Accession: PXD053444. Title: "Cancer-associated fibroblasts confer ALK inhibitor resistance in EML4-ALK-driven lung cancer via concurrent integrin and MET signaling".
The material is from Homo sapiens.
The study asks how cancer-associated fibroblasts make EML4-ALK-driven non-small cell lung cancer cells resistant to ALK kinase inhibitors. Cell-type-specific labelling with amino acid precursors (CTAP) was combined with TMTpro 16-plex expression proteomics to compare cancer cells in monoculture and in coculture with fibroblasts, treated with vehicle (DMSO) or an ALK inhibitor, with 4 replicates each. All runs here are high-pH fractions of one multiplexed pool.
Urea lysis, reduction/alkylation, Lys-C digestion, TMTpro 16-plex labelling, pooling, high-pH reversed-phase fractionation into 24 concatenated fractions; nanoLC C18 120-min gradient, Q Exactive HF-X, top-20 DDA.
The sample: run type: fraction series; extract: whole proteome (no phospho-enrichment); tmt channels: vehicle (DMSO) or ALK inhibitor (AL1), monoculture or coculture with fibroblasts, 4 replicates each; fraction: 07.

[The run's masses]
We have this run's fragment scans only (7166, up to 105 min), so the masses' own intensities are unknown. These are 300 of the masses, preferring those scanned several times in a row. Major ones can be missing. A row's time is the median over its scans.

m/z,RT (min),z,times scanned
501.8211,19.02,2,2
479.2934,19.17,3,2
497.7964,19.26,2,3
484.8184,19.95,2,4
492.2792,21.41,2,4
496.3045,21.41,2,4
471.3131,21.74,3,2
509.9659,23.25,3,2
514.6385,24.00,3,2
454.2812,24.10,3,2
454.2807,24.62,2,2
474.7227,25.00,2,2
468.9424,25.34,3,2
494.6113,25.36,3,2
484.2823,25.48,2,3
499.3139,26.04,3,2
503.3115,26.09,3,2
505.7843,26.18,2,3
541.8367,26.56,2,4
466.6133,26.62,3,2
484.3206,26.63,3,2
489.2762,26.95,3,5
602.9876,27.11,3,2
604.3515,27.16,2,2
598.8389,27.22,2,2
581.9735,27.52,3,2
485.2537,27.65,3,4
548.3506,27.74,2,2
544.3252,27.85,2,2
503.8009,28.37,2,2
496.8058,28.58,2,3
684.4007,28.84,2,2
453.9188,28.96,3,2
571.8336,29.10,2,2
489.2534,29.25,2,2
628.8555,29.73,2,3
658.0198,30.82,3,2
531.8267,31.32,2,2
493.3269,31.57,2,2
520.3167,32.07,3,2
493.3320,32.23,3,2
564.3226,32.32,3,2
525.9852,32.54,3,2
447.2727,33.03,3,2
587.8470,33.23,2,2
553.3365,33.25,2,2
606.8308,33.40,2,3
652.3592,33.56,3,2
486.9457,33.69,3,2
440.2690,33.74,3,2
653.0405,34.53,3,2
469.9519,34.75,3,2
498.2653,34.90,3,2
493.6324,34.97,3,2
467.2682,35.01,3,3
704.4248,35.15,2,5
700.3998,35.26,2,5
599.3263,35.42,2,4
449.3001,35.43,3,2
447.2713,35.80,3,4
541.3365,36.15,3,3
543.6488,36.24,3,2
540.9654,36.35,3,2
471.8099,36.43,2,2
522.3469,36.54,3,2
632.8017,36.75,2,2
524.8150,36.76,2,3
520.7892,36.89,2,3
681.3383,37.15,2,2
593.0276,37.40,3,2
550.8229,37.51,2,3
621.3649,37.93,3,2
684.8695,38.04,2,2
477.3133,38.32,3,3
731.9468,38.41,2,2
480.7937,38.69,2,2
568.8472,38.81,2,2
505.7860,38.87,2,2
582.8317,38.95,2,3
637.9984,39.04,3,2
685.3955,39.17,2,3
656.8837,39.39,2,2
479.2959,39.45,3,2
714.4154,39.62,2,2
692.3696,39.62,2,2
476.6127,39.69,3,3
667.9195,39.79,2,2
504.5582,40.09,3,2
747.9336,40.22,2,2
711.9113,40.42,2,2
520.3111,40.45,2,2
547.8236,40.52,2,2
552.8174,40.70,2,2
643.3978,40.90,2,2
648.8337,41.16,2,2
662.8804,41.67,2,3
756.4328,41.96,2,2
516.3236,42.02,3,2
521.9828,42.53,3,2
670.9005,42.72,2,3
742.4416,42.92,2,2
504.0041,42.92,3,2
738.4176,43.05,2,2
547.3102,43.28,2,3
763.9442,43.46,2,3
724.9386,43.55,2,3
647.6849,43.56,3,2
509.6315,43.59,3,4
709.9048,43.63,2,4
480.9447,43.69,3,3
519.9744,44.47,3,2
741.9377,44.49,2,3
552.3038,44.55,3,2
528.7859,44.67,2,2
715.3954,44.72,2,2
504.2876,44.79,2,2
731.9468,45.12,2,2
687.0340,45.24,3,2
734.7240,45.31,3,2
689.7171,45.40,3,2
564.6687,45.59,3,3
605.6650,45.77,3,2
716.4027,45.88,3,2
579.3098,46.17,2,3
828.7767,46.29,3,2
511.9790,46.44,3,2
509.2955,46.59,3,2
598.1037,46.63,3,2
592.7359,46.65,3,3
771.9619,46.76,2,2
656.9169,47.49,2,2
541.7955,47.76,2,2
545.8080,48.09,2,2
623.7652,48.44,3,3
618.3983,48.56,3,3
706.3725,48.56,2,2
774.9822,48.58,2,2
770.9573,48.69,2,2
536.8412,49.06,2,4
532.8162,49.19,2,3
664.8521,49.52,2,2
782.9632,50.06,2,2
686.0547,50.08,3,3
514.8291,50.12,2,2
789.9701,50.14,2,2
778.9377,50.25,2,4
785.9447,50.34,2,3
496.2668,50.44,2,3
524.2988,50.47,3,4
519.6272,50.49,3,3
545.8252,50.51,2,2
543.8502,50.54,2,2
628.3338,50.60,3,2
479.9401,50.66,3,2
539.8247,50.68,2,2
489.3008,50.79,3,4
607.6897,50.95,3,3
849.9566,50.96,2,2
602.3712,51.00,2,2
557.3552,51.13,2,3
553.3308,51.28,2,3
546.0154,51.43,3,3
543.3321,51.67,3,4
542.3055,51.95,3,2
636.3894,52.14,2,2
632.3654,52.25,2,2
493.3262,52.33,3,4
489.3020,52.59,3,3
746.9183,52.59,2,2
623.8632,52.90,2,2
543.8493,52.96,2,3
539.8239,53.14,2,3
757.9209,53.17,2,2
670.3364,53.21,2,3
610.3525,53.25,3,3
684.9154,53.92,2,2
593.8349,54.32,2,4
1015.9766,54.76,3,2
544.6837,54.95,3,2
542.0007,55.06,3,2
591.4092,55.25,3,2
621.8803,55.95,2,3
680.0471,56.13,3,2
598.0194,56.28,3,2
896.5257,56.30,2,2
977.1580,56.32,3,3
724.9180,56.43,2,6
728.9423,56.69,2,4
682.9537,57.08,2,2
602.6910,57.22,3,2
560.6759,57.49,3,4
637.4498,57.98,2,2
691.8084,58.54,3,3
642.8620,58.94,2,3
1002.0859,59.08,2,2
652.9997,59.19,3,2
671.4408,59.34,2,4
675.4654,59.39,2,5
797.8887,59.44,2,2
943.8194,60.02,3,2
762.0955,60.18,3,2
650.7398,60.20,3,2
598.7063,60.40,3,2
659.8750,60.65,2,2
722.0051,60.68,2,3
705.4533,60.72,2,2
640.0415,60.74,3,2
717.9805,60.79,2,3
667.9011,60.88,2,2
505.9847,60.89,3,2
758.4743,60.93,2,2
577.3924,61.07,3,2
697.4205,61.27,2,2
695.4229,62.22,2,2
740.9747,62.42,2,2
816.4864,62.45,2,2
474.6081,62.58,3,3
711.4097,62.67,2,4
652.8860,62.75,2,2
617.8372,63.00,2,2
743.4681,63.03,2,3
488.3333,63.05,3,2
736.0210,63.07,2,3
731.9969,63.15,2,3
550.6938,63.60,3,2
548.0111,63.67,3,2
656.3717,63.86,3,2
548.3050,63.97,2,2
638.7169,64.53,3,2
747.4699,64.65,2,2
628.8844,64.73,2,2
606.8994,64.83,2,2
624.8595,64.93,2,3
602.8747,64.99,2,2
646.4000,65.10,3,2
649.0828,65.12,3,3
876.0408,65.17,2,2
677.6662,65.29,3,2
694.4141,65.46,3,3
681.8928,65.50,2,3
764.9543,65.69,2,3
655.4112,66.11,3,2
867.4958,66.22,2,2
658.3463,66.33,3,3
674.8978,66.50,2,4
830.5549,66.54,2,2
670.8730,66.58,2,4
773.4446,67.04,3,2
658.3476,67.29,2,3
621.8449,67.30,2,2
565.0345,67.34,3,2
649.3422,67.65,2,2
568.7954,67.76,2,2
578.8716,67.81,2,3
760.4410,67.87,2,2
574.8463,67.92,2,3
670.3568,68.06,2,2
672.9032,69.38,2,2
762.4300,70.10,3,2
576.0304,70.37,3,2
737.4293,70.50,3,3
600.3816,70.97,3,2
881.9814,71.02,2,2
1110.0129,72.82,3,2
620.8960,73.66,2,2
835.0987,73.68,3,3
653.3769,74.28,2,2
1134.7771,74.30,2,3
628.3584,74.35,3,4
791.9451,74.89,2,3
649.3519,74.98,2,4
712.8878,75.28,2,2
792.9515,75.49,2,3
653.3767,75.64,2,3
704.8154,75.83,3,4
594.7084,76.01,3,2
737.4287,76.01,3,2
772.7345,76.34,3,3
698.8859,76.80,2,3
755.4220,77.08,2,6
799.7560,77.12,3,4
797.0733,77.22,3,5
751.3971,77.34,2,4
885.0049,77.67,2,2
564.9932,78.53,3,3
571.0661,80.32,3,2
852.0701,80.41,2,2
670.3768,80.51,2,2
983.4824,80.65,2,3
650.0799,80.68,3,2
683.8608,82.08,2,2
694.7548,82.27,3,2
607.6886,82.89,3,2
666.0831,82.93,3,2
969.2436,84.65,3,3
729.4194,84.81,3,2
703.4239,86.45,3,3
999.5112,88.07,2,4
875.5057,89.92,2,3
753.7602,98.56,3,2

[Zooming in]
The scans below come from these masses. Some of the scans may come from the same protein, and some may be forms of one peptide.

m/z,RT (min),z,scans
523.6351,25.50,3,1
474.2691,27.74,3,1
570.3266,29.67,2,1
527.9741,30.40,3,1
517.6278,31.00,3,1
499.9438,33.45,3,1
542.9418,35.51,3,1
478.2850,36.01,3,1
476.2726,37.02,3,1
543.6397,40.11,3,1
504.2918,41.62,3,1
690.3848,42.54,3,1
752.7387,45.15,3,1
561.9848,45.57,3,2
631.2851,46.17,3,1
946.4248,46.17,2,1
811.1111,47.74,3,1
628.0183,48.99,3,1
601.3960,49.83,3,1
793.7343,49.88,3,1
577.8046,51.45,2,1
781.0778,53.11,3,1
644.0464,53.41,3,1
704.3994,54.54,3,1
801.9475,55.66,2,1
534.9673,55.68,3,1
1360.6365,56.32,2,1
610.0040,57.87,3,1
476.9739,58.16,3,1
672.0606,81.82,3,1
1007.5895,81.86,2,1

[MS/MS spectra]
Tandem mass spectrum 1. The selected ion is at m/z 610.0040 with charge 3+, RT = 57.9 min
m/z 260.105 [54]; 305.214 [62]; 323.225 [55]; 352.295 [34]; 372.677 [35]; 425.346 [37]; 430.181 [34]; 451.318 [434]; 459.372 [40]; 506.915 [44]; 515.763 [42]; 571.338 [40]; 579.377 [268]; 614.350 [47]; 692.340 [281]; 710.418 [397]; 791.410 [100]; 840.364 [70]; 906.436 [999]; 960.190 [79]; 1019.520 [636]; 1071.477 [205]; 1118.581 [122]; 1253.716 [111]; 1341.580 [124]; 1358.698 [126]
Fragment annotation: 451.32 y1+ +K[TMTpro], 579.38 y2+ +Q, 710.42 y3+ +M, 692.34 b3+ +[TMTpro]-EEE, 791.41 b4+ +V, 906.44 b5+ +D, 1019.52 b6+ +L, 1118.58 b7+ +V, 260.11 internal MQ, 305.21 cleaved tag
Call: [TMTpro]-EEEVDLVMQK[TMTpro] 0.99

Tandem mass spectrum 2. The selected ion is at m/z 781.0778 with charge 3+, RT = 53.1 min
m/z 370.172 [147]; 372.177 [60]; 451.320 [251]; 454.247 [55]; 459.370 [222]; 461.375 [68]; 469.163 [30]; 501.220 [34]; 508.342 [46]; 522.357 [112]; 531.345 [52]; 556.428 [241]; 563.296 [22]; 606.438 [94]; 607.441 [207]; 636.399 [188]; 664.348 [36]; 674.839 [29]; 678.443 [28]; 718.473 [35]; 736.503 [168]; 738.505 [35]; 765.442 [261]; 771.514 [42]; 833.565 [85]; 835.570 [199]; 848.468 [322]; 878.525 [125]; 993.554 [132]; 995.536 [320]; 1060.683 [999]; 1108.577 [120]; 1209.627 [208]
Fragment annotation: 451.32 y1+ +K[TMTpro], 522.36 y2+ +A, 636.40 y3+ +N, 765.44 y4+ +E, 878.53 y5+ +I, 993.55 y6+ +D, 1108.58 y7+ +D, 1209.63 y8+ +T, 563.30 b2+ +[TMTpro]-EE, 664.35 b3+ +T, 848.47 b5+ +AL, 995.54 b6+ +F, 674.84 b9++ +HTD
Call: [TMTpro]-EETALFHTDDIENAK[TMTpro] 0.99

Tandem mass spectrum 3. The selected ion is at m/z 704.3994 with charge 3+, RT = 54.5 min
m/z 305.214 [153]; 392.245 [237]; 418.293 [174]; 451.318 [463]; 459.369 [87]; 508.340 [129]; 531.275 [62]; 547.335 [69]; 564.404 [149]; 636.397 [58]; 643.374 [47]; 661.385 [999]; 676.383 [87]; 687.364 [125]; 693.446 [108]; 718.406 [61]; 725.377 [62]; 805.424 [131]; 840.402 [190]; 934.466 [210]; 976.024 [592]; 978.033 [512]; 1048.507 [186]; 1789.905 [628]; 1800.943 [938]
Fragment annotation: 451.32 y1+ +K[TMTpro], 564.40 y2+ +L, 693.45 y3+ +E, 718.41 y9++, 418.29 b1+ +[TMTpro]-L, 547.34 b2+ +E, 676.38 b3+ +E, 805.42 b4+ +E, 934.47 b5+ +E, 1048.51 b6+ +N, 305.21 cleaved tag
Call: [TMTpro]-LEEEENLTRELK[TMTpro] 0.99

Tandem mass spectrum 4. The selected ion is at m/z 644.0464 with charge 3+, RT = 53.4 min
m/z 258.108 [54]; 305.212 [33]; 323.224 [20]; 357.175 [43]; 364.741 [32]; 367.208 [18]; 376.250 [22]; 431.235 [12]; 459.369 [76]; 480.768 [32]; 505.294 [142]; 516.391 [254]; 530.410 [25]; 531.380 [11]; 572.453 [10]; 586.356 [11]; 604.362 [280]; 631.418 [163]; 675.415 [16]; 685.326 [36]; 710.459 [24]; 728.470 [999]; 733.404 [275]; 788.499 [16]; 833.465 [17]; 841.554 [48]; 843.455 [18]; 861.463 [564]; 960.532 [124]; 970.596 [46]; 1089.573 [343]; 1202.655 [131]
Fragment annotation: 960.53 y8+, 1089.57 y9+ +E, 1202.66 y10+ +L, 631.42 b3+ +[TMTpro]-LGR, 728.47 b4+ +P, 364.74 b4++, 841.55 b5+ +L, 970.60 b6+ +E, 710.46 b4-H2O+, 305.21 cleaved tag
Call: [TMTpro]-LGRPLEPILYNDIL 0.45

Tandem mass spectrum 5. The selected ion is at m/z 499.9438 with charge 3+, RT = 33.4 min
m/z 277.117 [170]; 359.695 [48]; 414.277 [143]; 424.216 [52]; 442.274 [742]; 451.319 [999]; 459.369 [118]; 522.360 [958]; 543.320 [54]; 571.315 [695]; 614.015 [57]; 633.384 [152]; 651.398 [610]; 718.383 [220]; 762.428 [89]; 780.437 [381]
Fragment annotation: 451.32 y1+ +K[TMTpro], 522.36 y2+ +A, 651.40 y3+ +E, 780.44 y4+ +E, 442.27 b1+ +[TMTpro]-H, 571.32 b2+ +E, 718.38 b3+ +F, 359.70 b3++, 424.22 b4++ +E, 633.38 y3-H2O+, 762.43 y4-H2O+, 414.28 a1+, 543.32 a2+, 277.12 internal EF
Call: [TMTpro]-HEFEEAK[TMTpro] 0.99

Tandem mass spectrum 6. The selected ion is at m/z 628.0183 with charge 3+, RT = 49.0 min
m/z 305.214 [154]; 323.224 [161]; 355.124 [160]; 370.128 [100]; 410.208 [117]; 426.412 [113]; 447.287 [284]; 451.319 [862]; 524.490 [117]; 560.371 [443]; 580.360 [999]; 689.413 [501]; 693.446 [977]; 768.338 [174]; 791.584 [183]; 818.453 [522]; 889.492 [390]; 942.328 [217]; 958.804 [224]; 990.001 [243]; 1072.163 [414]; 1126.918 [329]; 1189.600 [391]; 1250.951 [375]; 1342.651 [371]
Fragment annotation: 451.32 y1+ +K[TMTpro], 580.36 y2+ +E, 693.45 y3+ +I, 447.29 b2+ +[TMTpro]-AA, 560.37 b3+ +L, 689.41 b4+ +E, 818.45 b5+ +E, 889.49 b6+ +A, 1189.60 b9+ +NGE, 305.21 cleaved tag
Call: [TMTpro]-AALEEANGEIEK[TMTpro] 0.99

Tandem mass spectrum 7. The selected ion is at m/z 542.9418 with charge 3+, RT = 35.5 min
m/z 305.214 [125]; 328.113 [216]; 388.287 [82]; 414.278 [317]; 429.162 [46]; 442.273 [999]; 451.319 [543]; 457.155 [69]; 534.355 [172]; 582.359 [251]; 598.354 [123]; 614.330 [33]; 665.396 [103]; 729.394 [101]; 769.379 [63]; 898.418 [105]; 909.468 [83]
Fragment annotation: 451.32 y1+ +K[TMTpro], 582.36 y2+ +M, 729.39 y3+ +M[Oxidation], 442.27 b1+ +[TMTpro]-H, 769.38 b4+ +PDD, 898.42 b5+ +E, 665.40 y3-CH4SO+, 909.47 y5-CH4SO+, 414.28 a1+, 328.11 internal PDD, 457.16 internal PDDE, 305.21 cleaved tag
Call: [TMTpro]-HPDDEM[Oxidation]MK[TMTpro] 0.60 / [TMTpro]-HPDDEMM[Oxidation]K[TMTpro] 0.40

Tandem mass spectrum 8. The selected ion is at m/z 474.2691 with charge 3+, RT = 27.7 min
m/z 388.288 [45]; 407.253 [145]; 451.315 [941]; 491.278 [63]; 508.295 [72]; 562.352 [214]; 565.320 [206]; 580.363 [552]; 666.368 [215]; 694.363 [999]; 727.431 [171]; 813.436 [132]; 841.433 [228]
Fragment annotation: 451.32 y1+ +K[TMTpro], 580.36 y2+ +E, 727.43 y3+ +F, 407.25 b3+ +RHL, 508.30 b4+ +T, 565.32 b5+ +G, 694.36 b6+ +E, 841.43 b7+ +F, 562.35 y2-H2O+, 491.28 b4-NH3+, 666.37 a6+, 813.44 a7+
Call: RHLTGEFEK[TMTpro] 0.99

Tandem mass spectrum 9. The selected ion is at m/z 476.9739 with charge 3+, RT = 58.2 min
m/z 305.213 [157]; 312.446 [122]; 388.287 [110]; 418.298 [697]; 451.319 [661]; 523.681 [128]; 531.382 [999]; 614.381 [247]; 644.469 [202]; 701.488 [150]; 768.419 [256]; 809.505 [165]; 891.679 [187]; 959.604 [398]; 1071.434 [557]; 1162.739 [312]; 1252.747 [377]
Fragment annotation: 451.32 y1+ +K[TMTpro], 614.38 y2+ +Y, 418.30 b1+ +[TMTpro]-L, 531.38 b2+ +I, 644.47 b3+ +L, 701.49 b4+ +G, 768.42 y4-NH3+, 305.21 cleaved tag
Call: [TMTpro]-LILGNYK[TMTpro] 0.99

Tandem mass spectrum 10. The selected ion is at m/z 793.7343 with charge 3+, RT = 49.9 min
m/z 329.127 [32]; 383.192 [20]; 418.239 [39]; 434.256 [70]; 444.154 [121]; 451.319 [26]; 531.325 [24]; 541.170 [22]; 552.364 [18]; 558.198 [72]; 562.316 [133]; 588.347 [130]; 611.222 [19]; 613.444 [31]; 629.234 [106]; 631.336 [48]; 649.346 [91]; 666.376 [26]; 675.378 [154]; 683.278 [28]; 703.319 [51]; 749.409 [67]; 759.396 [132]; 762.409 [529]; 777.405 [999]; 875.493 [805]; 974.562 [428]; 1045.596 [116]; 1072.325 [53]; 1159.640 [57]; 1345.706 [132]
Fragment annotation: 418.24 y4+, 531.33 y5+ +L, 588.35 y6+ +G, 675.38 y7+ +S, 762.41 y8+ +S, 875.49 y9+ +L, 974.56 y10+ +V, 1045.60 y11+ +A, 1159.64 y12+ +N, 1345.71 y14+ +AD, 434.26 b1+ +[TMTpro]-E, 562.32 b2+ +Q, 649.35 b3+ +S, 777.41 b4+ +Q, 631.34 b3-H2O+, 759.40 b4-H2O+, 749.41 a4+, 329.13 internal PC[Carbamidomethyl]A, 444.15 internal PC[Carbamidomethyl]AD, 558.20 internal PC[Carbamidomethyl]ADN, 629.23 internal PC[Carbamidomethyl]ADNA
Call: [TMTpro]-EQSQPC[Carbamidomethyl]ADNAVLSSGLTAAR 0.99

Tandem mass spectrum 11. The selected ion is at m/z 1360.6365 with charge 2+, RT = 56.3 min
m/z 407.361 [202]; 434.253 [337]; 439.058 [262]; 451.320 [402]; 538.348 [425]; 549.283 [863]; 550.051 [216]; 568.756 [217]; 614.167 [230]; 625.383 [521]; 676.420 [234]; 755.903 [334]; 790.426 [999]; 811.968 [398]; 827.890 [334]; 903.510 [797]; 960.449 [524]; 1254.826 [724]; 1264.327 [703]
Fragment annotation: 451.32 y1+ +K[TMTpro], 538.35 y2+ +S, 625.38 y3+ +S, 434.25 b1+ +[TMTpro]-E, 549.28 b2+ +D, 790.43 b4+ +QL, 903.51 b5+ +L
Call: [TMTpro]-EDQLLC[Carbamidomethyl]TDC[Carbamidomethyl]YSNEYSSK[TMTpro] 0.90

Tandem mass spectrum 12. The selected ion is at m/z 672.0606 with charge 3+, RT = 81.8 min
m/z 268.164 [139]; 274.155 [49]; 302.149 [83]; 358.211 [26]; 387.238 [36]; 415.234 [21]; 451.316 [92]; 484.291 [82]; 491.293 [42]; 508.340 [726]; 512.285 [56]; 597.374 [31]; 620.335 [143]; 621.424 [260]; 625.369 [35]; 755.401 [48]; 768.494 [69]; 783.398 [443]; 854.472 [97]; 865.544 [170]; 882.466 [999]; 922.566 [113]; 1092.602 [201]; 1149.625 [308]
Fragment annotation: 451.32 y1+ +K[TMTpro], 508.34 y2+ +G, 621.42 y3+ +L, 768.49 y4+ +F, 865.54 y5+ +P, 922.57 y6+ +G, 491.29 b1+ +[TMTpro]-W, 620.34 b2+ +E, 783.40 b3+ +Y, 882.47 b4+ +V, 1092.60 b6+ +PL, 1149.63 b7+ +G, 755.40 a3+, 854.47 a4+, 268.16 internal PLG, 302.15 internal GPF, 358.21 internal PFL, 415.23 internal LGPF, 512.29 internal PLGPF, 625.37 internal PLGPFL
Call: [TMTpro]-WEYVPLGPFLGK[TMTpro] 0.99

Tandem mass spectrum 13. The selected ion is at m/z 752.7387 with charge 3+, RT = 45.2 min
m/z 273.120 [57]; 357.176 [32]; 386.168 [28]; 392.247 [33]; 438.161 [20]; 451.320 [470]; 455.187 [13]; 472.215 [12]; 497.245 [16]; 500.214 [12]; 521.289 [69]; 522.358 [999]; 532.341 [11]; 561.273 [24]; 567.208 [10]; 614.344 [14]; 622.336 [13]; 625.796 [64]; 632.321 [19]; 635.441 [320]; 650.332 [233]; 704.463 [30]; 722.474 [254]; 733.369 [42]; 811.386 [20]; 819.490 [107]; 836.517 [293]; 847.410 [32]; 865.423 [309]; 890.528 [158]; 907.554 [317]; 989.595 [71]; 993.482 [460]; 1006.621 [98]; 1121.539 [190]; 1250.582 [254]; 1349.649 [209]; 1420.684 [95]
Fragment annotation: 451.32 y1+ +K[TMTpro], 522.36 y2+ +A, 635.44 y3+ +L, 722.47 y4+ +S, 836.52 y5+ +N, 907.55 y6+ +A, 1006.62 y7+ +V, 392.25 b1+ +[TMTpro]-S, 521.29 b2+ +E, 650.33 b3+ +E, 865.42 b5+ +TN, 993.48 b6+ +Q, 1121.54 b7+ +Q, 1250.58 b8+ +E, 1349.65 b9+ +V, 1420.68 b10+ +A, 704.46 y4-H2O+, 819.49 y5-NH3+, 890.53 y6-NH3+, 989.60 y7-NH3+, 632.32 b3-H2O+, 733.37 b4-H2O+, 847.41 b5-H2O+, 622.34 a3+, 273.12 internal ANS, 357.18 internal QEV, 386.17 internal QQE, 472.22 internal TNQQ, 500.21 internal NQQE
Call: [TMTpro]-SEETNQQEVANSLAK[TMTpro] 0.99

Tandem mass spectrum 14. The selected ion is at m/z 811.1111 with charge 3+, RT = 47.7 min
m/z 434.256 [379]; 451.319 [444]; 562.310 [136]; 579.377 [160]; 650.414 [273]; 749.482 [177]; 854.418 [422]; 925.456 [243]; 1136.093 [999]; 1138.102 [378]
Fragment annotation: 451.32 y1+ +K[TMTpro], 579.38 y2+ +Q, 650.41 y3+ +A, 749.48 y4+ +V, 434.26 b1+ +[TMTpro]-E, 562.31 b2+ +Q, 854.42 b4+ +YE, 925.46 b5+ +A
Call: [TMTpro]-EQYEALQEETRVAQK[TMTpro] isolated at M+1 0.99

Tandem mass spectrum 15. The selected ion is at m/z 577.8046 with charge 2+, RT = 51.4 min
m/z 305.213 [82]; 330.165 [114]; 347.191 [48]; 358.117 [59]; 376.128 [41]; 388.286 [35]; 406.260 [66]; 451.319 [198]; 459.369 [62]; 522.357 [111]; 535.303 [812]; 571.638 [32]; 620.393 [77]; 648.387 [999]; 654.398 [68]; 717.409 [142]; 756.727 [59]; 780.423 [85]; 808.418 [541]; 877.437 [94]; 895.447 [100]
Fragment annotation: 347.19 y3+ +SQL, 406.26 b1+ +[TMTpro]-T, 535.30 b2+ +E, 648.39 b3+ +I, 808.42 b4+ +C[Carbamidomethyl], 895.45 b5+ +S, 330.17 y3-NH3+, 877.44 b5-H2O+, 620.39 a3+, 780.42 a4+, 358.12 internal C[Carbamidomethyl]SQ-H2O, 376.13 internal C[Carbamidomethyl]SQ, 305.21 cleaved tag
Call: [TMTpro]-TEIC[Carbamidomethyl]SQL 0.98

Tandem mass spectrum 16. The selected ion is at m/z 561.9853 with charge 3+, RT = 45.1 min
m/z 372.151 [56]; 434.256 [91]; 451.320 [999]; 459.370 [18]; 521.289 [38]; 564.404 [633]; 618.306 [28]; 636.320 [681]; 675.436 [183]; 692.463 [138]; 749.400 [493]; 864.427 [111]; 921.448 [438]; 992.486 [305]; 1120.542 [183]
Fragment annotation: 451.32 y1+ +K[TMTpro], 564.40 y2+ +I, 692.46 y3+ +Q, 434.26 b1+ +[TMTpro]-E, 521.29 b2+ +S, 636.32 b3+ +D, 749.40 b4+ +L, 864.43 b5+ +N[Deamidated], 921.45 b6+ +G, 992.49 b7+ +A, 1120.54 b8+ +Q, 675.44 y3-NH3+, 618.31 b3-H2O+, 372.15 internal N[Deamidated]GAQ
Call: [TMTpro]-ESDLN[Deamidated]GAQIK[TMTpro] 0.99

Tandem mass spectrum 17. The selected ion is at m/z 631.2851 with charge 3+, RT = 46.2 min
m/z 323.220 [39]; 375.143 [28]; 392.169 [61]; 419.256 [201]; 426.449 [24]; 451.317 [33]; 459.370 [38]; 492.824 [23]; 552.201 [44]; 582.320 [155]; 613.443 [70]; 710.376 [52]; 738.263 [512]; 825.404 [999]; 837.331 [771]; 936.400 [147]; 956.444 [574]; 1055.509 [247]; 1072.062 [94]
Fragment annotation: 392.17 y3+ +GC[Carbamidomethyl]R, 552.20 y4+ +C[Carbamidomethyl], 738.26 y6+ +EG, 837.33 y7+ +V, 936.40 y8+ +V, 419.26 b1+ +[TMTpro]-N, 582.32 b2+ +Y, 710.38 b3+ +Q, 825.40 b4+ +D, 956.44 b5+ +M, 1055.51 b6+ +V, 375.14 y3-NH3+
Call: [TMTpro]-NYQDMVVEGC[Carbamidomethyl]GC[Carbamidomethyl]R 0.99

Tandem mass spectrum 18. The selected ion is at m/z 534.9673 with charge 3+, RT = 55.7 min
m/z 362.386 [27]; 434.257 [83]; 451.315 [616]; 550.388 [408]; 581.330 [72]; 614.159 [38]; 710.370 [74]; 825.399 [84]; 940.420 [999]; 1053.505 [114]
Fragment annotation: 451.32 y1+ +K[TMTpro], 550.39 y2+ +V, 434.26 b1+ +[TMTpro]-E, 581.33 b2+ +F, 710.37 b3+ +E, 825.40 b4+ +D, 940.42 b5+ +D, 1053.51 b6+ +L
Call: [TMTpro]-EFEDDLVK[TMTpro] 0.99

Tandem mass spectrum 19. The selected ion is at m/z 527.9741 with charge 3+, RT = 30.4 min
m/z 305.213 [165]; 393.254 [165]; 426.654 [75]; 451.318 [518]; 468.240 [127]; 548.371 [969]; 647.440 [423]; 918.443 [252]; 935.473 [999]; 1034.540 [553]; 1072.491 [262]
Fragment annotation: 451.32 y1+ +K[TMTpro], 548.37 y2+ +P, 647.44 y3+ +V, 935.47 b5+, 468.24 b5++, 1034.54 b6+ +V, 918.44 b5-NH3+, 305.21 cleaved tag
Call: [TMTpro]-RETEDVPK[TMTpro] 0.90

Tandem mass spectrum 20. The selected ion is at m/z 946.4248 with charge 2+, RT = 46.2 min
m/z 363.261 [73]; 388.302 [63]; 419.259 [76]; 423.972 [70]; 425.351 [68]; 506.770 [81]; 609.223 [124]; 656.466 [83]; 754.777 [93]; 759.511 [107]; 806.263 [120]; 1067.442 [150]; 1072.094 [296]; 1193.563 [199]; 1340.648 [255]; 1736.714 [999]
Fragment annotation: 609.22 y5+, 1067.44 y9+, 419.26 b1+ +[TMTpro]-N, 1340.65 b9+
Call: [TMTpro]-NYQDMVVEGC[Carbamidomethyl]GC[Carbamidomethyl]R 0.90

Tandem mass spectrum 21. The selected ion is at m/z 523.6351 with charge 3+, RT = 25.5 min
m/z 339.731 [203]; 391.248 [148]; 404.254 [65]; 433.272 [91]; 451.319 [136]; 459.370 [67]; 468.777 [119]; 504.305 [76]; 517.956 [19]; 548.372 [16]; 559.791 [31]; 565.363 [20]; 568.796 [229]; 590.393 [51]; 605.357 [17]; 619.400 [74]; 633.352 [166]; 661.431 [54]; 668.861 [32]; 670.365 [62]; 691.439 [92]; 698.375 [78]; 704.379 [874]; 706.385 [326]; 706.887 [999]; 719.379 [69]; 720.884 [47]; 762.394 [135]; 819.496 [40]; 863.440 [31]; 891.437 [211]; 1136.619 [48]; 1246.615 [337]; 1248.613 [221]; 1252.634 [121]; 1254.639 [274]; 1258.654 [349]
Fragment annotation: 451.32 y1+ +K[TMTpro], 339.73 y3++ +AR, 404.25 y4++ +E, 468.78 y5++ +E, 1136.62 y7+ +AE, 433.27 b1+ +[TMTpro]-Q, 504.31 b2+ +A, 633.35 b3+ +E, 762.39 b4+ +E, 891.44 b5+ +E, 559.79 b7++ +AR, 590.39 y2-NH3+, 661.43 y3-NH3+, 605.36 a3+, 863.44 a5+, 517.96 p-NH3+++
Call: [TMTpro]-QAEEEARK[TMTpro] 0.99

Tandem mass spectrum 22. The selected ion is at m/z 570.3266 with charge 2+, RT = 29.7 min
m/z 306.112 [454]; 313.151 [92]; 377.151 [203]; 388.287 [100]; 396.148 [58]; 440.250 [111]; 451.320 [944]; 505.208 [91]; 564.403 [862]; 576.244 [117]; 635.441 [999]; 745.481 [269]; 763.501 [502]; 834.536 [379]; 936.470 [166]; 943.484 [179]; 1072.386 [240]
Fragment annotation: 451.32 y1+ +K[TMTpro], 564.40 y2+ +L, 635.44 y3+ +A, 763.50 y4+ +Q, 834.54 y5+ +A, 306.11 b3+ +M[Oxidation]SA, 377.15 b4+ +A, 505.21 b5+ +Q, 576.24 b6+ +A, 313.15 b4-CH4SO+
Call: M[Oxidation]SAAQALK[TMTpro] 0.99

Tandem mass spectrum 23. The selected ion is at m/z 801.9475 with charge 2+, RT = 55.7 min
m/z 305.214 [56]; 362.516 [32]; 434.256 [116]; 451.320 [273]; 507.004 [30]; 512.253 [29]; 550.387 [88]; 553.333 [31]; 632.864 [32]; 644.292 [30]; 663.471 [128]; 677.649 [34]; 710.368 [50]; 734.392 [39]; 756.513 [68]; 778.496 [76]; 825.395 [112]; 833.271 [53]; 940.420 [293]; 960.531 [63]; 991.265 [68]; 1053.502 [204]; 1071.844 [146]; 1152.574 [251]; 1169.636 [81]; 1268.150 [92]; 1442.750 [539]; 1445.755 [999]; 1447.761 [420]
The same neutral mass as scan 18, at another charge and at about the same time. Recurring here: scan 18's b1+, b3+, b4+, b5+, b6+, y1+ and y2+.
Fragment annotation: 451.32 y1+ +K[TMTpro], 550.39 y2+ +V, 663.47 y3+ +L, 778.50 y4+ +D, 1169.64 y7+ +FED, 434.26 b1+ +[TMTpro]-E, 710.37 b3+ +FE, 825.40 b4+ +D, 940.42 b5+ +D, 1053.50 b6+ +L, 1152.57 b7+ +V, 553.33 a2+, 305.21 cleaved tag
Call: [TMTpro]-EFEDDLVK[TMTpro] 0.99

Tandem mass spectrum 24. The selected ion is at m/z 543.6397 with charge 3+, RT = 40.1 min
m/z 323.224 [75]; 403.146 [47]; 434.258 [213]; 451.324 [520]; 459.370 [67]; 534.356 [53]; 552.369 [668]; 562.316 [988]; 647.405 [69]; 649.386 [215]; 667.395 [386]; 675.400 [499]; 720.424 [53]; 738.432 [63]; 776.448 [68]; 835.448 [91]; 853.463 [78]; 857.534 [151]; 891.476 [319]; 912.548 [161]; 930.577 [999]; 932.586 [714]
Fragment annotation: 451.32 y1+ +K[TMTpro], 552.37 y2+ +T, 667.40 y3+ +D, 738.43 y4+ +A, 853.46 y5+ +D, 434.26 b1+ +[TMTpro]-E, 562.32 b2+ +Q, 675.40 b3+ +L, 776.45 b4+ +T, 891.48 b5+ +D, 534.36 y2-H2O+, 649.39 y3-H2O+, 720.42 y4-H2O+, 835.45 y5-H2O+, 647.41 a3+, 403.15 internal TDAD
Call: [TMTpro]-EQLTDADTK[TMTpro] 0.99

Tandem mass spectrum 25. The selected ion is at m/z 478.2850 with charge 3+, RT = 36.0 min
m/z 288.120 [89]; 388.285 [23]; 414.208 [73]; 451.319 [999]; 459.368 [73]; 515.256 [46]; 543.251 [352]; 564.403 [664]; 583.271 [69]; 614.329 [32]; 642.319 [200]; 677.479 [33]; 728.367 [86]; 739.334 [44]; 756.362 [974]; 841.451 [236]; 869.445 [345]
Fragment annotation: 451.32 y1+ +K[TMTpro], 564.40 y2+ +L, 414.21 b3+ +REQ, 543.25 b4+ +E, 642.32 b5+ +V, 756.36 b6+ +N, 869.45 b7+ +I, 739.33 b6-NH3+, 515.26 a4+, 614.33 a5+, 728.37 a6+, 841.45 a7+
Call: REQEVNILK[TMTpro] 0.99

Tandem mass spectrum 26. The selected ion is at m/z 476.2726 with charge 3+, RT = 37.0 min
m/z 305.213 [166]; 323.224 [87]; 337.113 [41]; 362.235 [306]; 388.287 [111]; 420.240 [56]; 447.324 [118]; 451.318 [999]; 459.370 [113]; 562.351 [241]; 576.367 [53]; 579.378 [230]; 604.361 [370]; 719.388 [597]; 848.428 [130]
Fragment annotation: 451.32 y1+ +K[TMTpro], 579.38 y2+ +Q, 362.24 b1+ +[TMTpro]-G, 604.36 b3+ +LE, 719.39 b4+ +D, 848.43 b5+ +E, 562.35 y2-NH3+, 447.32 a2+, 576.37 a3+, 305.21 cleaved tag
Call: [TMTpro]-GLEDEQK[TMTpro] 0.98

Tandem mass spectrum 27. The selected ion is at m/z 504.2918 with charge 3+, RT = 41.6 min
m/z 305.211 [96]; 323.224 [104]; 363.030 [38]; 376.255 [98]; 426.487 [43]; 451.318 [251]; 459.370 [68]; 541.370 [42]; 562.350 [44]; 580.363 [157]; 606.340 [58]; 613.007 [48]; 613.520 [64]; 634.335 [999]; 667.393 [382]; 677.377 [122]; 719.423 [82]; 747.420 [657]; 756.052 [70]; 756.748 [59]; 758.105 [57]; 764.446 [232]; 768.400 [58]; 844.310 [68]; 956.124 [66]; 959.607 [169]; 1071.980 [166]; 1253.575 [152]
Fragment annotation: 451.32 y1+ +K[TMTpro], 580.36 y2+ +E, 667.39 y3+ +S, 764.45 y4+ +P, 376.26 b1+ +[TMTpro]-A, 634.34 b3+ +EE, 747.42 b4+ +L, 562.35 y2-H2O+, 606.34 a3+, 719.42 a4+, 305.21 cleaved tag
Call: [TMTpro]-AEELPSEK[TMTpro] 0.99

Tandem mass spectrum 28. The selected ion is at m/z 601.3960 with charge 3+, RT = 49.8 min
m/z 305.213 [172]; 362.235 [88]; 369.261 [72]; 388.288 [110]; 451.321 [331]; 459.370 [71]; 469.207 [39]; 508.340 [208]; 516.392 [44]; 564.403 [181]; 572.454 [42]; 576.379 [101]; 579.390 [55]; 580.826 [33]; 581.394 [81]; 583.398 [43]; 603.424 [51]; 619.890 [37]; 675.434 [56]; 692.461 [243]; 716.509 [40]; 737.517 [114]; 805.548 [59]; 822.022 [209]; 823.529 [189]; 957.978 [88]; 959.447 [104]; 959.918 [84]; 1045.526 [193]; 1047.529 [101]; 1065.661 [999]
Fragment annotation: 451.32 y1+ +K[TMTpro], 564.40 y2+ +L, 692.46 y3+ +Q, 805.55 y4+ +I, 1065.66 y6+ +PY, 737.52 b1+ +[TMTpro]-K[TMTpro], 369.26 b1++, 619.89 b5++, 675.43 y3-NH3+, 305.21 cleaved tag
Call: [TMTpro]-K[TMTpro]PYIQLK[TMTpro] 0.98

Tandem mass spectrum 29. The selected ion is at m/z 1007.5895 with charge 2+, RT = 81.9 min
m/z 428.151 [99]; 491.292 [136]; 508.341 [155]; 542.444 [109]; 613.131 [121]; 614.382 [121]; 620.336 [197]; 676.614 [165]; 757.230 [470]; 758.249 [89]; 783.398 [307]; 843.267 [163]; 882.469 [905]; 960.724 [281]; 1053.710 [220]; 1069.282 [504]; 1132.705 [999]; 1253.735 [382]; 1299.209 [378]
The same neutral mass as scan 12, in a different charge state and at about the same time. Recurring here: scan 12's b1+, b2+, b3+, b4+ and y2+.
Fragment annotation: 508.34 y2+ +GK[TMTpro], 1132.71 y8+, 491.29 b1+ +[TMTpro]-W, 620.34 b2+ +E, 783.40 b3+ +Y, 882.47 b4+ +V
Call: [TMTpro]-WEYVPLGPFLGK[TMTpro] 0.80

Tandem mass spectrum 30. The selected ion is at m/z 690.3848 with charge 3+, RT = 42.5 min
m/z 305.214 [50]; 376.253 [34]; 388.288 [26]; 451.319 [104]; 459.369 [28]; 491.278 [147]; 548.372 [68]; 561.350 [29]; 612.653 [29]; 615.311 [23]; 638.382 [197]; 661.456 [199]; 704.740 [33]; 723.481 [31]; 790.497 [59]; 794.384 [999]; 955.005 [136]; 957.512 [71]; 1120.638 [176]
Fragment annotation: 451.32 y1+ +K[TMTpro], 661.46 y3+ +PL, 790.50 y4+ +E, 638.38 y8++, 376.25 b1+ +[TMTpro]-A, 491.28 b2+ +D, 794.38 b5+ +STD, 305.21 cleaved tag
Call: [TMTpro]-ADSTDIRSEEPLK[TMTpro] 0.99

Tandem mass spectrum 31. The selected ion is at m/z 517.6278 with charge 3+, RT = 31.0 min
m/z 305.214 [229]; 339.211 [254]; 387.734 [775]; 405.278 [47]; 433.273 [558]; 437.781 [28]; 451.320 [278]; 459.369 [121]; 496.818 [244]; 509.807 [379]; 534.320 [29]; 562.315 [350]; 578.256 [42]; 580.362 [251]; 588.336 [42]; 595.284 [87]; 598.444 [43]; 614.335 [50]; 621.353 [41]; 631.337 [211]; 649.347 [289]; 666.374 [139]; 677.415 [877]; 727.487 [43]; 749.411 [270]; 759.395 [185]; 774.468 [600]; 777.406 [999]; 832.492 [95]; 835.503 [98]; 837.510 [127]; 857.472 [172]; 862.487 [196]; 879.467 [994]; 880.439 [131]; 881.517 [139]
Fragment annotation: 451.32 y1+ +K[TMTpro], 580.36 y2+ +E, 677.42 y3+ +P, 339.21 y3++, 774.47 y4+ +P, 387.73 y4++, 433.27 b1+ +[TMTpro]-Q, 562.32 b2+ +E, 649.35 b3+ +S, 777.41 b4+ +Q, 631.34 b3-H2O+, 759.40 b4-H2O+, 405.28 a1+, 534.32 a2+, 621.35 a3+, 749.41 a4+, 305.21 cleaved tag
Call: [TMTpro]-QESQPPEK[TMTpro] 0.99

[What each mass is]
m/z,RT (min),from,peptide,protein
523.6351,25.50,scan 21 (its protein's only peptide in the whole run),[TMTpro]-QAEEEARK[TMTpro],NEXN (rests on one peptide)
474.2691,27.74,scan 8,RHLTGEFEK[TMTpro],RAN
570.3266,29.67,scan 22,M[Oxidation]SAAQALK[TMTpro],PLEC
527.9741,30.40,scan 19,[TMTpro]-RETEDVPK[TMTpro],RNMT
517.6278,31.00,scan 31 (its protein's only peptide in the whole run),[TMTpro]-QESQPPEK[TMTpro],CEP170 (rests on one peptide)
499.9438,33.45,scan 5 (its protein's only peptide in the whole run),[TMTpro]-HEFEEAK[TMTpro],MAN1A1 (rests on one peptide)
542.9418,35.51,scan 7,[TMTpro]-HPDDEM[Oxidation]MK[TMTpro] (site uncertain),CRTAP
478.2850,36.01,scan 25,REQEVNILK[TMTpro],MYH9
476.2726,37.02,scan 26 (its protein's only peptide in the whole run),[TMTpro]-GLEDEQK[TMTpro],UQCRHL (or a close relative) (rests on one peptide)
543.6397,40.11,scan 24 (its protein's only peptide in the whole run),[TMTpro]-EQLTDADTK[TMTpro],BAZ1A (rests on one peptide)
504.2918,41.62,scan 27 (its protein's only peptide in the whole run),[TMTpro]-AEELPSEK[TMTpro],ZNF622 (rests on one peptide)
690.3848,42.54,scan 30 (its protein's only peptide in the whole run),[TMTpro]-ADSTDIRSEEPLK[TMTpro],KDM3B (rests on one peptide)
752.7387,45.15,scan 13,[TMTpro]-SEETNQQEVANSLAK[TMTpro],DNAJC13
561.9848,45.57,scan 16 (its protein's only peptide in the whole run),[TMTpro]-ESDLN[Deamidated]GAQIK[TMTpro],LMNB1 (rests on one peptide)
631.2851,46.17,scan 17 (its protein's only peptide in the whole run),[TMTpro]-NYQDMVVEGC[Carbamidomethyl]GC[Carbamidomethyl]R,BMP2 (rests on one peptide)
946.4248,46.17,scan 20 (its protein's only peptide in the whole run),[TMTpro]-NYQDMVVEGC[Carbamidomethyl]GC[Carbamidomethyl]R,BMP2 (rests on one peptide)
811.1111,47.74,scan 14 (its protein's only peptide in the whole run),[TMTpro]-EQYEALQEETRVAQK[TMTpro] isolated at M+1,MACF1 (rests on one peptide)
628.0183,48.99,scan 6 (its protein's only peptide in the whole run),[TMTpro]-AALEEANGEIEK[TMTpro],MLKL (rests on one peptide)
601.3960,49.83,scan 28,[TMTpro]-K[TMTpro]PYIQLK[TMTpro],USP15
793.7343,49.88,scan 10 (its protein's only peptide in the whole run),[TMTpro]-EQSQPC[Carbamidomethyl]ADNAVLSSGLTAAR,CSNK2A2 (rests on one peptide)
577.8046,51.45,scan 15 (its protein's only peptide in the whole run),[TMTpro]-TEIC[Carbamidomethyl]SQL,STEAP1 (rests on one peptide)
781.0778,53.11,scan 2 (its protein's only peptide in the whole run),[TMTpro]-EETALFHTDDIENAK[TMTpro],PTPN14 (rests on one peptide)
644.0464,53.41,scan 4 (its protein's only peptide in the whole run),[TMTpro]-LGRPLEPILYNDIL (only a guess),"FOCAD, if the peptide is right (rests on one peptide)"
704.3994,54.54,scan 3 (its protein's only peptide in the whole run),[TMTpro]-LEEEENLTRELK[TMTpro],LUZP1 (rests on one peptide)
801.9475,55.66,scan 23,[TMTpro]-EFEDDLVK[TMTpro],RNMT
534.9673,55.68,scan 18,[TMTpro]-EFEDDLVK[TMTpro],RNMT
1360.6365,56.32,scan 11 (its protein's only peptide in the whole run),[TMTpro]-EDQLLC[Carbamidomethyl]TDC[Carbamidomethyl]YSNEYSSK[TMTpro],FHL2 (rests on one peptide)
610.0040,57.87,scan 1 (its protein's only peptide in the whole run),[TMTpro]-EEEVDLVMQK[TMTpro],CDC42BPA (rests on one peptide)
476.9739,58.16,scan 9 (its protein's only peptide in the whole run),[TMTpro]-LILGNYK[TMTpro],ACSL4 (rests on one peptide)
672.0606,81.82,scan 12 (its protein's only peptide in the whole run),[TMTpro]-WEYVPLGPFLGK[TMTpro],FAH (rests on one peptide)
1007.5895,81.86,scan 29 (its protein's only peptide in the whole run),[TMTpro]-WEYVPLGPFLGK[TMTpro] (uncertain),"FAH, if the peptide is right (rests on one peptide)"

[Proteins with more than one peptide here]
- Scans 18, 19 and 23: 2 peptides of mRNA cap guanine-N(7) methyltransferase (RNMT, O43148). These scans cover residues 61-68 and 107-114 of its 476 residues.